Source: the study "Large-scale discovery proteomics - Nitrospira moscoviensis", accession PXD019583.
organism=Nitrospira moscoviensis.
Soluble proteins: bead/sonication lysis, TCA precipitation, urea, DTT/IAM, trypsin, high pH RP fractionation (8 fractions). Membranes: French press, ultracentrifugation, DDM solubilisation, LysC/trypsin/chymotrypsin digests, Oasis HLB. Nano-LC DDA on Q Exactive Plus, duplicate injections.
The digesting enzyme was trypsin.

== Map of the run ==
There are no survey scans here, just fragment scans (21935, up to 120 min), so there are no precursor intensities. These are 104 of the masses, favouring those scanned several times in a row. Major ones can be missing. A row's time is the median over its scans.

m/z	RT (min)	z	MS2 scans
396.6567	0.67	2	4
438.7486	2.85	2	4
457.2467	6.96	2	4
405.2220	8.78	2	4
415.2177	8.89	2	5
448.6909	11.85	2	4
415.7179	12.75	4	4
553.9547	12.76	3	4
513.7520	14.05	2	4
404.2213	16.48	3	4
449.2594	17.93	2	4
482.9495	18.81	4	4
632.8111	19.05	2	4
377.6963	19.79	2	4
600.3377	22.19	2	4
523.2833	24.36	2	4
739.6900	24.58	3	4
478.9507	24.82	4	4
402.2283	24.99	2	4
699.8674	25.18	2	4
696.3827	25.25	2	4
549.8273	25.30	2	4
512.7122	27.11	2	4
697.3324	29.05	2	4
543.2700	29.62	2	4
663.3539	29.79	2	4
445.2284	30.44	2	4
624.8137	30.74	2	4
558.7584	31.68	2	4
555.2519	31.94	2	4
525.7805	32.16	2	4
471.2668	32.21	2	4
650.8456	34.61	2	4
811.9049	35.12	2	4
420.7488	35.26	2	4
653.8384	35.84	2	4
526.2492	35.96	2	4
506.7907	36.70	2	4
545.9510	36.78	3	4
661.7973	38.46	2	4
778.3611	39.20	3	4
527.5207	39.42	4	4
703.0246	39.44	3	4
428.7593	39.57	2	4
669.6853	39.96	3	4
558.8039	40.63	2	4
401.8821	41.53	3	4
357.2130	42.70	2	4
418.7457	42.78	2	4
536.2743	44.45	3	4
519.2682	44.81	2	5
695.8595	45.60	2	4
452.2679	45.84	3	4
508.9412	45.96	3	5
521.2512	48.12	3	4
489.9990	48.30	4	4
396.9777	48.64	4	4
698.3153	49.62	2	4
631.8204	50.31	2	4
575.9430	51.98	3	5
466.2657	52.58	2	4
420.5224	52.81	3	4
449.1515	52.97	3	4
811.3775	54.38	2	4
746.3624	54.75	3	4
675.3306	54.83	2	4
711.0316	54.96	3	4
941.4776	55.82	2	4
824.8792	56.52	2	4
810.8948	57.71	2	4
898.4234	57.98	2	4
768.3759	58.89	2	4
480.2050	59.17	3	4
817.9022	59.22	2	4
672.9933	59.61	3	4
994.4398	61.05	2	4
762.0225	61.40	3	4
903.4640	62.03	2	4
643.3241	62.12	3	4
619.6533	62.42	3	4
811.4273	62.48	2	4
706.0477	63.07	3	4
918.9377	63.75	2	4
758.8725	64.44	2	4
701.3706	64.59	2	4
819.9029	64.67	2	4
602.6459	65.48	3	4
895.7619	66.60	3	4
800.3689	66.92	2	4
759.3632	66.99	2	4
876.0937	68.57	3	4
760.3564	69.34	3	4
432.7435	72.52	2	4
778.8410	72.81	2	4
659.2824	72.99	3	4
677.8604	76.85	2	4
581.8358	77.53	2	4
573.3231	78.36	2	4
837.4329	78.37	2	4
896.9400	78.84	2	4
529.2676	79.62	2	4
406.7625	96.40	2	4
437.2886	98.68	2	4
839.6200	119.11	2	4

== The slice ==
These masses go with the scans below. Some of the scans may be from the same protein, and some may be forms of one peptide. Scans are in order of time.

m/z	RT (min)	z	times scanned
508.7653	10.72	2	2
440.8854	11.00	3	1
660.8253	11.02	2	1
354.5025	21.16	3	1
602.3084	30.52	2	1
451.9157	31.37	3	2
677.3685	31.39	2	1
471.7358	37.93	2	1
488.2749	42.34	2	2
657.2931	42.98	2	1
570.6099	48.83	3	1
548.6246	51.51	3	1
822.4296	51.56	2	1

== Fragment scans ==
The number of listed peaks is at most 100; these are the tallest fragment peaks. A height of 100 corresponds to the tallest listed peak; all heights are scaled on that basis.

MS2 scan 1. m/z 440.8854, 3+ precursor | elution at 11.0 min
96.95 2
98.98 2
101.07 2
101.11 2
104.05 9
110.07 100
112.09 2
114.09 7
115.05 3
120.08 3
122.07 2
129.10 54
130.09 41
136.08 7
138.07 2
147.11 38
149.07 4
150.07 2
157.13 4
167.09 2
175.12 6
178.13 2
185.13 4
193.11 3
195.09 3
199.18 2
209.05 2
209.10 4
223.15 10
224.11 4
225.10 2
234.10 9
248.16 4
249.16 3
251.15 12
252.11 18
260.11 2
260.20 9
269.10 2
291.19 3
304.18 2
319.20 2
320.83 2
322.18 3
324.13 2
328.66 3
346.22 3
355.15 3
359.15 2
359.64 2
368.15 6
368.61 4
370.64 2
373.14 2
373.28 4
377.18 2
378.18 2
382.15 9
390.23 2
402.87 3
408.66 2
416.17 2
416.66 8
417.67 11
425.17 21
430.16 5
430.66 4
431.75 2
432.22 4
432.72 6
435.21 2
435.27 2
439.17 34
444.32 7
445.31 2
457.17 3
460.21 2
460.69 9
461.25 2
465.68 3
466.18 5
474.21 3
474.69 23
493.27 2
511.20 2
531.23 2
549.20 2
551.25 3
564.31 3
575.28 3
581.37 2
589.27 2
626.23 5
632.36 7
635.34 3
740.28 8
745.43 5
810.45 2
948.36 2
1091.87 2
Top hit: GGHMQNDHALLK
Assignment confidence: confident
Protein: Succinate dehydrogenase/fumarate reductase, flavoprotein subunit (sdhA or nadB, A0A0K2G833)
Peaks accounted for: 101.07 [imm(Q)] | 101.11 [imm(K)] | 104.05 [imm(M)] | 110.07 [imm(H)] | 115.05 [b(2)] | 129.10 [y(1)-H2O] | 130.09 [y(1)-NH3] | 147.11 [y(1)] | 157.13 [AL-CO internal] | 167.09 [GH-CO internal] | 185.13 [AL internal] | 195.09 [GH internal] | 209.10 [HA internal] | 224.11 [a(3)] | 234.10 [b(3)-H2O] | 252.11 [b(3)] | 260.11 [MQ internal] | 260.20 [y(2)] | 269.10 [HM internal] | 291.19 [y(5)++] | 322.18 [HAL internal] | 324.13 [DHA internal] | 370.64 [b(7)++] | 373.28 [y(3)] | 402.87 [y(10)+++] | 430.16 [b(8)-H2O++] | 430.66 [b(8)-NH3++] | 435.21 [precursor-NH3+++] | 435.27 [HALL internal] | 439.17 [b(8)++] | 444.32 [y(4)] | 461.25 [y(8)-NH3++] | 465.68 [b(9)-H2O++] | 466.18 [b(9)-NH3++] | 474.69 [b(9)++] | 511.20 [b(5)] | 531.23 [b(10)++] | 581.37 [y(5)] | 740.28 [b(7)] | 810.45 [y(7)] | 948.36 [b(9)]
Another precursor seems to contribute: HLLEAATK (2+, m/z 441.75): 248.16 [y(2)] | 251.15 [b(2)] | 319.20 [y(3)] | 390.23 [y(4)] | 493.27 [b(4)] | 564.31 [b(5)] | 632.36 [y(6)] | 635.34 [b(6)]

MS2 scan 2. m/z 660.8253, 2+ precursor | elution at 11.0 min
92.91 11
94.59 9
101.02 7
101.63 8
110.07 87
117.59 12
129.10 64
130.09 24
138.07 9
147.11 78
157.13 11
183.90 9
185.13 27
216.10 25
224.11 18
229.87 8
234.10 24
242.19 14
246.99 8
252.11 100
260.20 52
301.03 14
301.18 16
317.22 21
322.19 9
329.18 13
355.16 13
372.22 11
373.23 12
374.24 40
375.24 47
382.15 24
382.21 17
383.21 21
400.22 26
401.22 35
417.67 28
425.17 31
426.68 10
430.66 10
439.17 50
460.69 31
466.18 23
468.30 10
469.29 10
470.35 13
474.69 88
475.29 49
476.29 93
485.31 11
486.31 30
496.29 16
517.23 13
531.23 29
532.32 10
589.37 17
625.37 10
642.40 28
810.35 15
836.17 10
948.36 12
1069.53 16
Same neutral mass as scan 1, at another charge and at about the same time. Recurring here: scan 1's b(3), b(8)++, b(9), b(9)++, b(10)++, y(1) and y(2).
Top hit: GGHMQNDHALLK
Assignment confidence: probable
Protein: Succinate dehydrogenase/fumarate reductase, flavoprotein subunit (sdhA or nadB, A0A0K2G833)
Peaks accounted for: 110.07 [imm(H)] | 129.10 [y(1)-H2O] | 130.09 [y(1)-NH3] | 147.11 [y(1)] | 224.11 [a(3)] | 234.10 [b(3)-H2O] | 242.19 [y(2)-H2O] | 252.11 [b(3)] | 260.20 [y(2)] | 430.66 [b(8)-NH3++] | 439.17 [b(8)++] | 466.18 [b(9)-NH3++] | 474.69 [b(9)++] | 531.23 [b(10)++] | 948.36 [b(9)] | 1069.53 [y(9)]

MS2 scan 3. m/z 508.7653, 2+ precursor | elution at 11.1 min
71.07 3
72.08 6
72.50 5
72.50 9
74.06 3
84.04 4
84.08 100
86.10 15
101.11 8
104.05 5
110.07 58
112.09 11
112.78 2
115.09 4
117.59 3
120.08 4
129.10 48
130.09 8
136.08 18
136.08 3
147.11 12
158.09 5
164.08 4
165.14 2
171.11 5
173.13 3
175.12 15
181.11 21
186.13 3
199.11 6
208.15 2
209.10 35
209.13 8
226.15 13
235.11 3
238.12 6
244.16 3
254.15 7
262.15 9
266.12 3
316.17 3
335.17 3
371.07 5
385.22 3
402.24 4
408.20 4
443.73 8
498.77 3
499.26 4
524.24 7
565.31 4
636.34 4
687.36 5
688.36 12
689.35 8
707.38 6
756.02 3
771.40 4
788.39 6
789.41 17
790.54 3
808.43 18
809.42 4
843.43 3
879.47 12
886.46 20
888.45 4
Top hit: HATAAYIGGR
Assignment confidence: confident
Protein: Putative Uncharacterized endonuclease (NITMOv2_0775, A0A0K2G8B1)
Peaks accounted for: 74.06 [imm(T)] | 86.10 [imm(L/I)] | 110.07 [imm(H)] | 112.09 [imm(R-NH3)] | 136.08 [imm(Y)] | 158.09 [y(1)-NH3] | 175.12 [y(1)] | 181.11 [a(2)] | 209.10 [b(2)] | 385.22 [y(4)-NH3] | 402.24 [y(4)] | 565.31 [y(5)] | 636.34 [y(6)] | 707.38 [y(7)] | 808.43 [y(8)] | 879.47 [y(9)]

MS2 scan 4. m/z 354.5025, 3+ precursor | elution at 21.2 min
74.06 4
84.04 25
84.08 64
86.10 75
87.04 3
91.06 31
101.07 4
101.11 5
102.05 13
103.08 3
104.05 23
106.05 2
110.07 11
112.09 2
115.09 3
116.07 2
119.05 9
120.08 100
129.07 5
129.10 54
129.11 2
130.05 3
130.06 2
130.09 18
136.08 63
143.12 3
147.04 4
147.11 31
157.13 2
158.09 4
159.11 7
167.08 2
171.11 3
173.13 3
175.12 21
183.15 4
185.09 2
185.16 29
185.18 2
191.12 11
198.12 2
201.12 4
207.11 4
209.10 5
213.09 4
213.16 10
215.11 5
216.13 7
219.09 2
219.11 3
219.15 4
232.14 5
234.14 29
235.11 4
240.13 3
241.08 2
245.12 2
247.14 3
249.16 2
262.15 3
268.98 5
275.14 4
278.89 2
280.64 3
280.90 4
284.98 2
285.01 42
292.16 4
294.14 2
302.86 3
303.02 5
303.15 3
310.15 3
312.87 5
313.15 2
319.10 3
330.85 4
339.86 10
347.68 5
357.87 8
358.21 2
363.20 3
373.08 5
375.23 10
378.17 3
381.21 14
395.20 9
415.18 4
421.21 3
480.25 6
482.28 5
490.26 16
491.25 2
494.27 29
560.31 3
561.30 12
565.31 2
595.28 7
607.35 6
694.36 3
Top hit: YKEEMFSK
Assignment confidence: probable
Protein: ADP/GDP-polyphosphate phosphotransferase (NITMOv2_3951, A0A0K2GHC4)
Peaks accounted for: 74.06 [y(1)++] | 84.04 [imm(E-H2O)] | 84.08 [imm(K-NH3)] | 101.11 [imm(K)] | 102.05 [imm(E)] | 104.05 [imm(M)] | 120.08 [imm(F)] | 129.10 [y(1)-H2O] | 130.09 [y(1)-NH3] | 136.08 [imm(Y)] | 147.11 [y(1)] | 216.13 [y(2)-H2O] | 234.14 [y(2)] | 275.14 [b(2)-NH3] | 292.16 [b(2)] | 363.20 [y(3)-H2O] | 381.21 [y(3)] | 421.21 [b(3)]

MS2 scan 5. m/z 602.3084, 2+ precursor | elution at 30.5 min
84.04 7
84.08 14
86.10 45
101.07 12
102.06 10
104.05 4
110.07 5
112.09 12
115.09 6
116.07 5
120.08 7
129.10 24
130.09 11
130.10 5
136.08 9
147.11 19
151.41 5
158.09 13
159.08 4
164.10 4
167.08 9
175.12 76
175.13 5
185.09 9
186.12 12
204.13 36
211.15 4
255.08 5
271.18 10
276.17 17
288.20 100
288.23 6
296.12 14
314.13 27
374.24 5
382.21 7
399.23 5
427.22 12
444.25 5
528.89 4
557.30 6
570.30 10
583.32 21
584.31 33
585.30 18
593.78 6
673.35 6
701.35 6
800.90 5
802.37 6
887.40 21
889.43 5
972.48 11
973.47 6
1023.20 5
Top hit: RGGLGEMEGIGK
Assignment confidence: confident
Protein: Putative DNA polymerase IV, family X (N-terminal) (NITMOv2_3557, A0A0K2GGJ0)
Peaks accounted for: 84.04 [imm(E-H2O)] | 84.08 [imm(K-NH3)] | 86.10 [imm(L/I)] | 102.06 [imm(E)] | 104.05 [imm(M)] | 112.09 [imm(R-NH3)] | 129.10 [y(1)-H2O] | 130.09 [y(1)-NH3] | 147.11 [y(1)] | 186.12 [y(2)-H2O] | 204.13 [y(2)] | 374.24 [y(4)] | 570.30 [b(6)] | 673.35 [a(7)] | 701.35 [b(7)] | 802.37 [y(8)-H2O] | 887.40 [b(9)] | 972.48 [y(10)-H2O] | 973.47 [y(10)-NH3]

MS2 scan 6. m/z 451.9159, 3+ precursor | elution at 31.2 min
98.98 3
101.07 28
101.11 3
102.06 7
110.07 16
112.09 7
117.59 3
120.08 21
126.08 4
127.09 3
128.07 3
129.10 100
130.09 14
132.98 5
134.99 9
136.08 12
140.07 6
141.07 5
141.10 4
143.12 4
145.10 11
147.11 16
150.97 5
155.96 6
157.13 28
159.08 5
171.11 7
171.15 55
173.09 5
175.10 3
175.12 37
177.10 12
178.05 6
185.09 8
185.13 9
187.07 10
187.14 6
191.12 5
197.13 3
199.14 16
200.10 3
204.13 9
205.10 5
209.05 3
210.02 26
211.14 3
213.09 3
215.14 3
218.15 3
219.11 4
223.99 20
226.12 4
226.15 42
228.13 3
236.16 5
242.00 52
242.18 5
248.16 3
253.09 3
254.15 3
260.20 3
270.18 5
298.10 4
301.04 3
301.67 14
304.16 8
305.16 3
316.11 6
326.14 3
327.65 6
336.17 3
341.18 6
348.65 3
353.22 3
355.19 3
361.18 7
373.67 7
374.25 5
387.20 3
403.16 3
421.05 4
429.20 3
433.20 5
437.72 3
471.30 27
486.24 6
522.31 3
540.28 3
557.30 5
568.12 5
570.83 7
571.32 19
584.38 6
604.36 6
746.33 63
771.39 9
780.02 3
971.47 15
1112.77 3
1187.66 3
Top hit: VVALPKPTDEER
Assignment confidence: confident
Protein: ADP/GDP-polyphosphate phosphotransferase (NITMOv2_3951, A0A0K2GHC4)
Peaks accounted for: 101.11 [imm(K)] | 102.06 [imm(E)] | 112.09 [imm(R-NH3)] | 171.15 [a(2)] | 175.12 [y(1)] | 199.14 [b(2)] | 242.18 [a(3)] | 270.18 [b(3)] | 304.16 [y(2)] | 373.67 [y(6)++] | 429.20 [y(7)-NH3++] | 433.20 [y(3)] | 437.72 [y(7)++] | 486.24 [y(8)++] | 746.33 [y(6)] | 971.47 [y(8)]

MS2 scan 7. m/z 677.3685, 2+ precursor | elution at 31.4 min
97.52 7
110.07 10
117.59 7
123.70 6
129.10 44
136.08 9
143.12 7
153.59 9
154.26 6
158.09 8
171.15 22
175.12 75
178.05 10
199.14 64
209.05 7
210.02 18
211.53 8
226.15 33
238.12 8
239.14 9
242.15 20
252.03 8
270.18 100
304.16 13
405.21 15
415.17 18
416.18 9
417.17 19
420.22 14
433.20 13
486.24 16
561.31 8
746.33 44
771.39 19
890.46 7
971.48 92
The same neutral mass as scan 6, at another charge and at about the same time. The peaks in common include scan 6's b(2), b(3), y(1), y(2), y(3), y(6), y(8) and y(8)++.
Top hit: VVALPKPTDEER
Assignment confidence: confident
Protein: ADP/GDP-polyphosphate phosphotransferase (NITMOv2_3951, A0A0K2GHC4)
Peaks accounted for: 158.09 [y(1)-NH3] | 171.15 [a(2)] | 175.12 [y(1)] | 199.14 [b(2)] | 226.15 [PK internal] | 270.18 [b(3)] | 304.16 [y(2)] | 416.18 [y(3)-NH3] | 433.20 [y(3)] | 486.24 [y(8)++] | 746.33 [y(6)] | 971.48 [y(8)]

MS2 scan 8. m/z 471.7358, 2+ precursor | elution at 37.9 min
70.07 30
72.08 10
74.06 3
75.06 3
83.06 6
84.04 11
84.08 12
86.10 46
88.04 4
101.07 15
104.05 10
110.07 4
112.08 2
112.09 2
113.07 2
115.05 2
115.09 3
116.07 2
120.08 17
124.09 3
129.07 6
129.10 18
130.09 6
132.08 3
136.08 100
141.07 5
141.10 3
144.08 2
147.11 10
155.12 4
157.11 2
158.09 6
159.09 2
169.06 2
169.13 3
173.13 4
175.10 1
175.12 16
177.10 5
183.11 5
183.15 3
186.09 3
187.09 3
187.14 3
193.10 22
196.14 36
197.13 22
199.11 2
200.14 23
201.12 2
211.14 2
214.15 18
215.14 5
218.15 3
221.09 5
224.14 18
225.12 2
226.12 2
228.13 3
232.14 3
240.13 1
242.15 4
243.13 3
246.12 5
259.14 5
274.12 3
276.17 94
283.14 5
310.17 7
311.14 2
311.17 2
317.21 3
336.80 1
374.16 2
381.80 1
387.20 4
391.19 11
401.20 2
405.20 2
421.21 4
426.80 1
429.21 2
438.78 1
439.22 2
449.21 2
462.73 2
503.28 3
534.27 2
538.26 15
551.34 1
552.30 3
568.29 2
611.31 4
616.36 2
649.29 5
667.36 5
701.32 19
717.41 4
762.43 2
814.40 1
Top hit: QLYFDTR
Assignment confidence: confident
Protein: Methylamine utilization protein MauG (ccA1, A0A0K2G8U7)
Peaks accounted for: 74.06 [imm(T)] | 84.04 [imm(Q-NH3)] | 86.10 [imm(L/I)] | 88.04 [imm(D)] | 101.07 [a(1)] | 112.09 [imm(R-NH3)] | 120.08 [imm(F)] | 136.08 [imm(Y)] | 157.11 [y(1)-H2O] | 158.09 [y(1)-NH3] | 175.12 [y(1)] | 214.15 [a(2)] | 224.14 [b(2)-H2O] | 225.12 [b(2)-NH3] | 242.15 [b(2)] | 259.14 [y(2)-NH3] | 276.17 [y(2)] | 283.14 [YF-CO internal] | 311.14 [YF internal] | 374.16 [y(3)-NH3] | 387.20 [b(3)-H2O] | 391.19 [y(3)] | 462.73 [precursor-H2O++] | 534.27 [b(4)-H2O] | 538.26 [y(4)] | 649.29 [b(5)-H2O] | 701.32 [y(5)] | 814.40 [y(6)]

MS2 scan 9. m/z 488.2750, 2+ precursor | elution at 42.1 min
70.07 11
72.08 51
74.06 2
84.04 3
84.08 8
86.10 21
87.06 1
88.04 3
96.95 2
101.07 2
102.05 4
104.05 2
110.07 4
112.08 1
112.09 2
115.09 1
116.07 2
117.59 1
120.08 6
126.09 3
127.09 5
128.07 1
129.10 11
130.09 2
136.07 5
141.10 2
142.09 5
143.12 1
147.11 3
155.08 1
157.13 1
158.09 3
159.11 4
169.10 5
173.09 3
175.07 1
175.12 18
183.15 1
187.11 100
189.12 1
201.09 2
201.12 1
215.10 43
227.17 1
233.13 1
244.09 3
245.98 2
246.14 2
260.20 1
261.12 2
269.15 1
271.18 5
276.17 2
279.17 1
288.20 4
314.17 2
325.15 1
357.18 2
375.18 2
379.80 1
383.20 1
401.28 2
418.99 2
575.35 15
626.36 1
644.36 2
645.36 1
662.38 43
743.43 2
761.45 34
Top hit: DVVSSSIIR
Assignment confidence: confident
Protein: Succinate dehydrogenase/fumarate reductase, flavoprotein subunit (sdhA or nadB, A0A0K2G833)
Peaks accounted for: 72.08 [imm(V)] | 86.10 [imm(L/I)] | 88.04 [a(1)] | 112.09 [imm(R-NH3)] | 158.09 [y(1)-NH3] | 175.07 [SS internal] | 175.12 [y(1)] | 187.11 [a(2)] | 201.12 [SI internal] | 215.10 [b(2)] | 227.17 [II internal] | 271.18 [y(2)-NH3] | 279.17 [y(5)-H2O++] | 288.20 [y(2)] | 314.17 [b(3)] | 375.18 [SSSI internal] | 401.28 [y(3)] | 575.35 [y(5)] | 645.36 [y(6)-NH3] | 662.38 [y(6)] | 743.43 [y(7)-H2O] | 761.45 [y(7)]

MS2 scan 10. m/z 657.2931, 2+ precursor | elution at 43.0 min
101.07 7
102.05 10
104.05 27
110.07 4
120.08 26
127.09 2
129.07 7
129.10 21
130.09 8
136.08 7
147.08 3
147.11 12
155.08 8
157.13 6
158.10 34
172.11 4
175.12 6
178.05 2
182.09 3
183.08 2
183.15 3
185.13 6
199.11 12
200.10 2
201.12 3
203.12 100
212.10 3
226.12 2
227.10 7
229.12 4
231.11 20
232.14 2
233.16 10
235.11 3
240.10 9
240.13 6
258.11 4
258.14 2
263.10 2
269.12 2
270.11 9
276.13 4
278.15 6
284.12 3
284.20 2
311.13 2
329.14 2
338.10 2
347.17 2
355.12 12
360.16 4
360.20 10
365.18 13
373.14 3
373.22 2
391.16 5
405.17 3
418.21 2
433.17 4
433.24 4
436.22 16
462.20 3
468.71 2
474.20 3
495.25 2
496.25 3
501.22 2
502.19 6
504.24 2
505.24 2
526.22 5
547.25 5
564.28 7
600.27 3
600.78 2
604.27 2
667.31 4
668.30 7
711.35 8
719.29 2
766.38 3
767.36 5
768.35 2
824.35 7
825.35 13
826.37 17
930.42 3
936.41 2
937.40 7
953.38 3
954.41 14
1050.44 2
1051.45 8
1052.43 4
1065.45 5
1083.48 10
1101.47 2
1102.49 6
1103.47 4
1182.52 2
Top hit: MVEQDFQASMK
Assignment confidence: confident
Protein: Sec-independent protein translocase protein TatA (tatA, A0A0K2GIN4)
Peaks accounted for: 101.07 [imm(Q)] | 102.05 [imm(E)] | 104.05 [imm(M)] | 120.08 [imm(F)] | 129.10 [y(1)-H2O] | 130.09 [y(1)-NH3] | 147.11 [y(1)] | 172.11 [QA-CO internal] | 200.10 [QA internal] | 201.12 [VE-CO internal] | 203.12 [a(2)] | 229.12 [VE internal] | 231.11 [b(2)] | 235.11 [DF-CO internal] | 240.10 [EQ-H2O internal] | 258.11 [EQ internal] | 263.10 [DF internal] | 276.13 [FQ internal] | 278.15 [y(2)] | 347.17 [y(3)-H2O] | 355.12 [EQD-H2O internal] | 360.16 [b(3)] | 365.18 [y(3)] | 373.14 [EQD internal] | 391.16 [QDF internal] | 405.17 [y(7)-NH3++] | 418.21 [y(4)-H2O] | 436.22 [y(4)] | 462.20 [DFQA internal] | 468.71 [y(8)-H2O++] | 547.25 [y(5)-NH3] | 564.28 [y(5)] | 711.35 [y(6)] | 826.37 [y(7)] | 937.40 [y(8)-NH3] | 1065.45 [y(9)-H2O] | 1083.48 [y(9)]

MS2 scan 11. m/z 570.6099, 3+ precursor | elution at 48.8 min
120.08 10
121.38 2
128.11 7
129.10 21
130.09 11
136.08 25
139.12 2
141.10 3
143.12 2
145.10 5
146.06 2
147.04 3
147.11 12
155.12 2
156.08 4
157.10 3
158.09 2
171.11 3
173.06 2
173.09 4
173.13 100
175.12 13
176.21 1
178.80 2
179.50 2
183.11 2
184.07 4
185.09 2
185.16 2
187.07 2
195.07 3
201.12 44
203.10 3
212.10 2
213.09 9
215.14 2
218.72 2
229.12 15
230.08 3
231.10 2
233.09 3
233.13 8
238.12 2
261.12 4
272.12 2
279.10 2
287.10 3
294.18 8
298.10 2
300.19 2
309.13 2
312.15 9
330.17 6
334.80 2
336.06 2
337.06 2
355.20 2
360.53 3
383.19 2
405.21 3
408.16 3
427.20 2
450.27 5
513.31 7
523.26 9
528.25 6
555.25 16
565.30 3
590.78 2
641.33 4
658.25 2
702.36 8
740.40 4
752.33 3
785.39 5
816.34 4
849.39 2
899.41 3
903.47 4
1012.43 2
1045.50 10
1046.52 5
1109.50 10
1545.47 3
Top hit: SIVETAPYM[+15.9949]HDGVFK
Assignment confidence: confident
Protein: Methylamine utilization protein MauG (ccA1, A0A0K2G8U7)
Peaks accounted for: 120.08 [imm(F)] | 129.10 [y(1)-H2O] | 130.09 [y(1)-NH3] | 136.08 [imm(Y)] | 145.10 [TA-CO internal] | 147.11 [y(1)] | 157.10 [GV internal] | 173.06 [DG internal] | 173.09 [TA internal] | 173.13 [a(2)] | 183.11 [b(2)-H2O] | 201.12 [b(2)] | 203.10 [ET-CO internal] | 213.09 [ET-H2O internal] | 229.12 [VE internal] | 231.10 [ET internal] | 233.13 [PY-CO internal] | 261.12 [PY internal] | 272.12 [DGV internal] | 294.18 [y(2)] | 300.19 [b(3)] | 312.15 [VET-H2O internal] | 330.17 [VET internal] | 408.16 [PYM[+15.9949] internal] | 450.27 [y(4)] | 523.26 [y(9)-CH4SO++] | 555.25 [y(9)++] | 565.30 [y(5)] | 590.78 [y(10)++] | 702.36 [y(6)] | 785.39 [y(7)-CH4SO] | 849.39 [y(7)] | 1109.50 [y(9)]

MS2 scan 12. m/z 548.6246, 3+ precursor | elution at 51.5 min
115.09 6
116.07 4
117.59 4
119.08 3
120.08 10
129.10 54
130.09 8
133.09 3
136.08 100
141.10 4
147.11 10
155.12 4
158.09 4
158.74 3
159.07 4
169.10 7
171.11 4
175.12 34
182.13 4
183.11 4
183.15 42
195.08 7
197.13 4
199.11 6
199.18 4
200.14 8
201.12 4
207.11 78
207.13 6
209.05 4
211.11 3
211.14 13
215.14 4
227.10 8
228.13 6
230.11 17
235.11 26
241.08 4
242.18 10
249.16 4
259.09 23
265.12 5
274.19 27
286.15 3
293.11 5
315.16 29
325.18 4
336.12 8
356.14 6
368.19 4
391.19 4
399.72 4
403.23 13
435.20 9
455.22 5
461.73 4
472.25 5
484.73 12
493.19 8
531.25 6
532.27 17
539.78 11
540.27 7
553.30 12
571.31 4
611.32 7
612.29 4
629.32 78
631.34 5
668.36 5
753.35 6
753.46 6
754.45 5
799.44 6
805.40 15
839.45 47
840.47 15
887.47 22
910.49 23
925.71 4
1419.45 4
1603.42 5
Top hit: AYEELKAPLPEEVR
Assignment confidence: confident
Protein: Putative DNA polymerase IV, family X (N-terminal) (NITMOv2_3557, A0A0K2GGJ0)
Peaks accounted for: 136.08 [imm(Y)] | 141.10 [AP-CO internal] | 158.09 [y(1)-NH3] | 169.10 [AP internal] | 175.12 [y(1)] | 183.15 [PL-CO internal] | 199.11 [PE-CO internal] | 200.14 [KA internal] | 207.11 [a(2)] | 211.14 [PL internal] | 227.10 [PE internal] | 235.11 [b(2)] | 241.08 [EE-H2O internal] | 242.18 [LK internal] | 259.09 [EE internal] | 265.12 [YE-CO internal] | 274.19 [y(2)] | 293.11 [YE internal] | 315.16 [y(5)++] | 356.14 [PEE internal] | 403.23 [y(3)] | 493.19 [b(4)] | 532.27 [y(4)] | 612.29 [y(5)-NH3] | 629.32 [y(5)] | 805.40 [b(7)] | 839.45 [y(7)] | 910.49 [y(8)]

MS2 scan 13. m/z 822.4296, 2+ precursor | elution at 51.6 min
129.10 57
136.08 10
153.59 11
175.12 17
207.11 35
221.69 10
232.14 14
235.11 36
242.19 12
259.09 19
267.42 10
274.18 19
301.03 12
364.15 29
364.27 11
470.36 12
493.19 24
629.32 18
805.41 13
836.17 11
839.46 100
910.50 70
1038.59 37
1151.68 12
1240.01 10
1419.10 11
The same neutral mass as scan 12, at another charge and at about the same time. Recurring here: scan 12's b(2), b(4), b(7), y(1), y(2), y(5), y(7) and y(8).
Top hit: AYEELKAPLPEEVR
Assignment confidence: confident
Protein: Putative DNA polymerase IV, family X (N-terminal) (NITMOv2_3557, A0A0K2GGJ0)
Peaks accounted for: 136.08 [imm(Y)] | 175.12 [y(1)] | 207.11 [a(2)] | 235.11 [b(2)] | 242.19 [LK internal] | 259.09 [EE internal] | 274.18 [y(2)] | 364.15 [b(3)] | 493.19 [b(4)] | 629.32 [y(5)] | 805.41 [b(7)] | 839.46 [y(7)] | 910.50 [y(8)] | 1038.59 [y(9)] | 1151.68 [y(10)]

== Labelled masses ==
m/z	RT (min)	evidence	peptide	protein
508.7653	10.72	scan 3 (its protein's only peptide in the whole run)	HATAAYIGGR	Putative Uncharacterized endonuclease (A0A0K2G8B1) (rests on one peptide)
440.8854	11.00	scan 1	GGHMQNDHALLK	sdhA or nadB
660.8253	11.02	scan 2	GGHMQNDHALLK	sdhA or nadB
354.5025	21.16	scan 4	YKEEMFSK	ADP/GDP-polyphosphate phosphotransferase (A0A0K2GHC4)
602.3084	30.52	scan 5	RGGLGEMEGIGK	Putative DNA polymerase IV, family X (N-terminal) (A0A0K2GGJ0)
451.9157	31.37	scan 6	VVALPKPTDEER	ADP/GDP-polyphosphate phosphotransferase (A0A0K2GHC4)
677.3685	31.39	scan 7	VVALPKPTDEER	ADP/GDP-polyphosphate phosphotransferase (A0A0K2GHC4)
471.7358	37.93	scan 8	QLYFDTR	ccA1
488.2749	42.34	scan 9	DVVSSSIIR	sdhA or nadB
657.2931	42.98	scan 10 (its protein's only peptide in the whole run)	MVEQDFQASMK	tatA (rests on one peptide)
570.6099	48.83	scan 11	SIVETAPYM[+15.9949]HDGVFK	ccA1
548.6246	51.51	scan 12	AYEELKAPLPEEVR	Putative DNA polymerase IV, family X (N-terminal) (A0A0K2GGJ0)
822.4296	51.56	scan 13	AYEELKAPLPEEVR	Putative DNA polymerase IV, family X (N-terminal) (A0A0K2GGJ0)

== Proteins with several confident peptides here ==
- Scans 1, 2 and 9: 2 peptides of Succinate dehydrogenase/fumarate reductase, flavoprotein subunit (sdhA or nadB, A0A0K2G833). These scans cover residues 150-161 and 355-363 of its 527 residues.
- Scans 4, 6 and 7: 2 peptides of ADP/GDP-polyphosphate phosphotransferase (NITMOv2_3951, A0A0K2GHC4). These scans cover residues 147-158 and 268-275 of its 337 residues.
- Scans 5, 12 and 13: 2 peptides of Putative DNA polymerase IV, family X (N-terminal) (NITMOv2_3557, A0A0K2GGJ0). These scans cover residues 58-69 and 86-99 of its 162 residues.
- Scans 8 and 11: 2 peptides of Methylamine utilization protein MauG (ccA1, A0A0K2G8U7). These scans cover residues 50-56 and 260-274 of its 331 residues.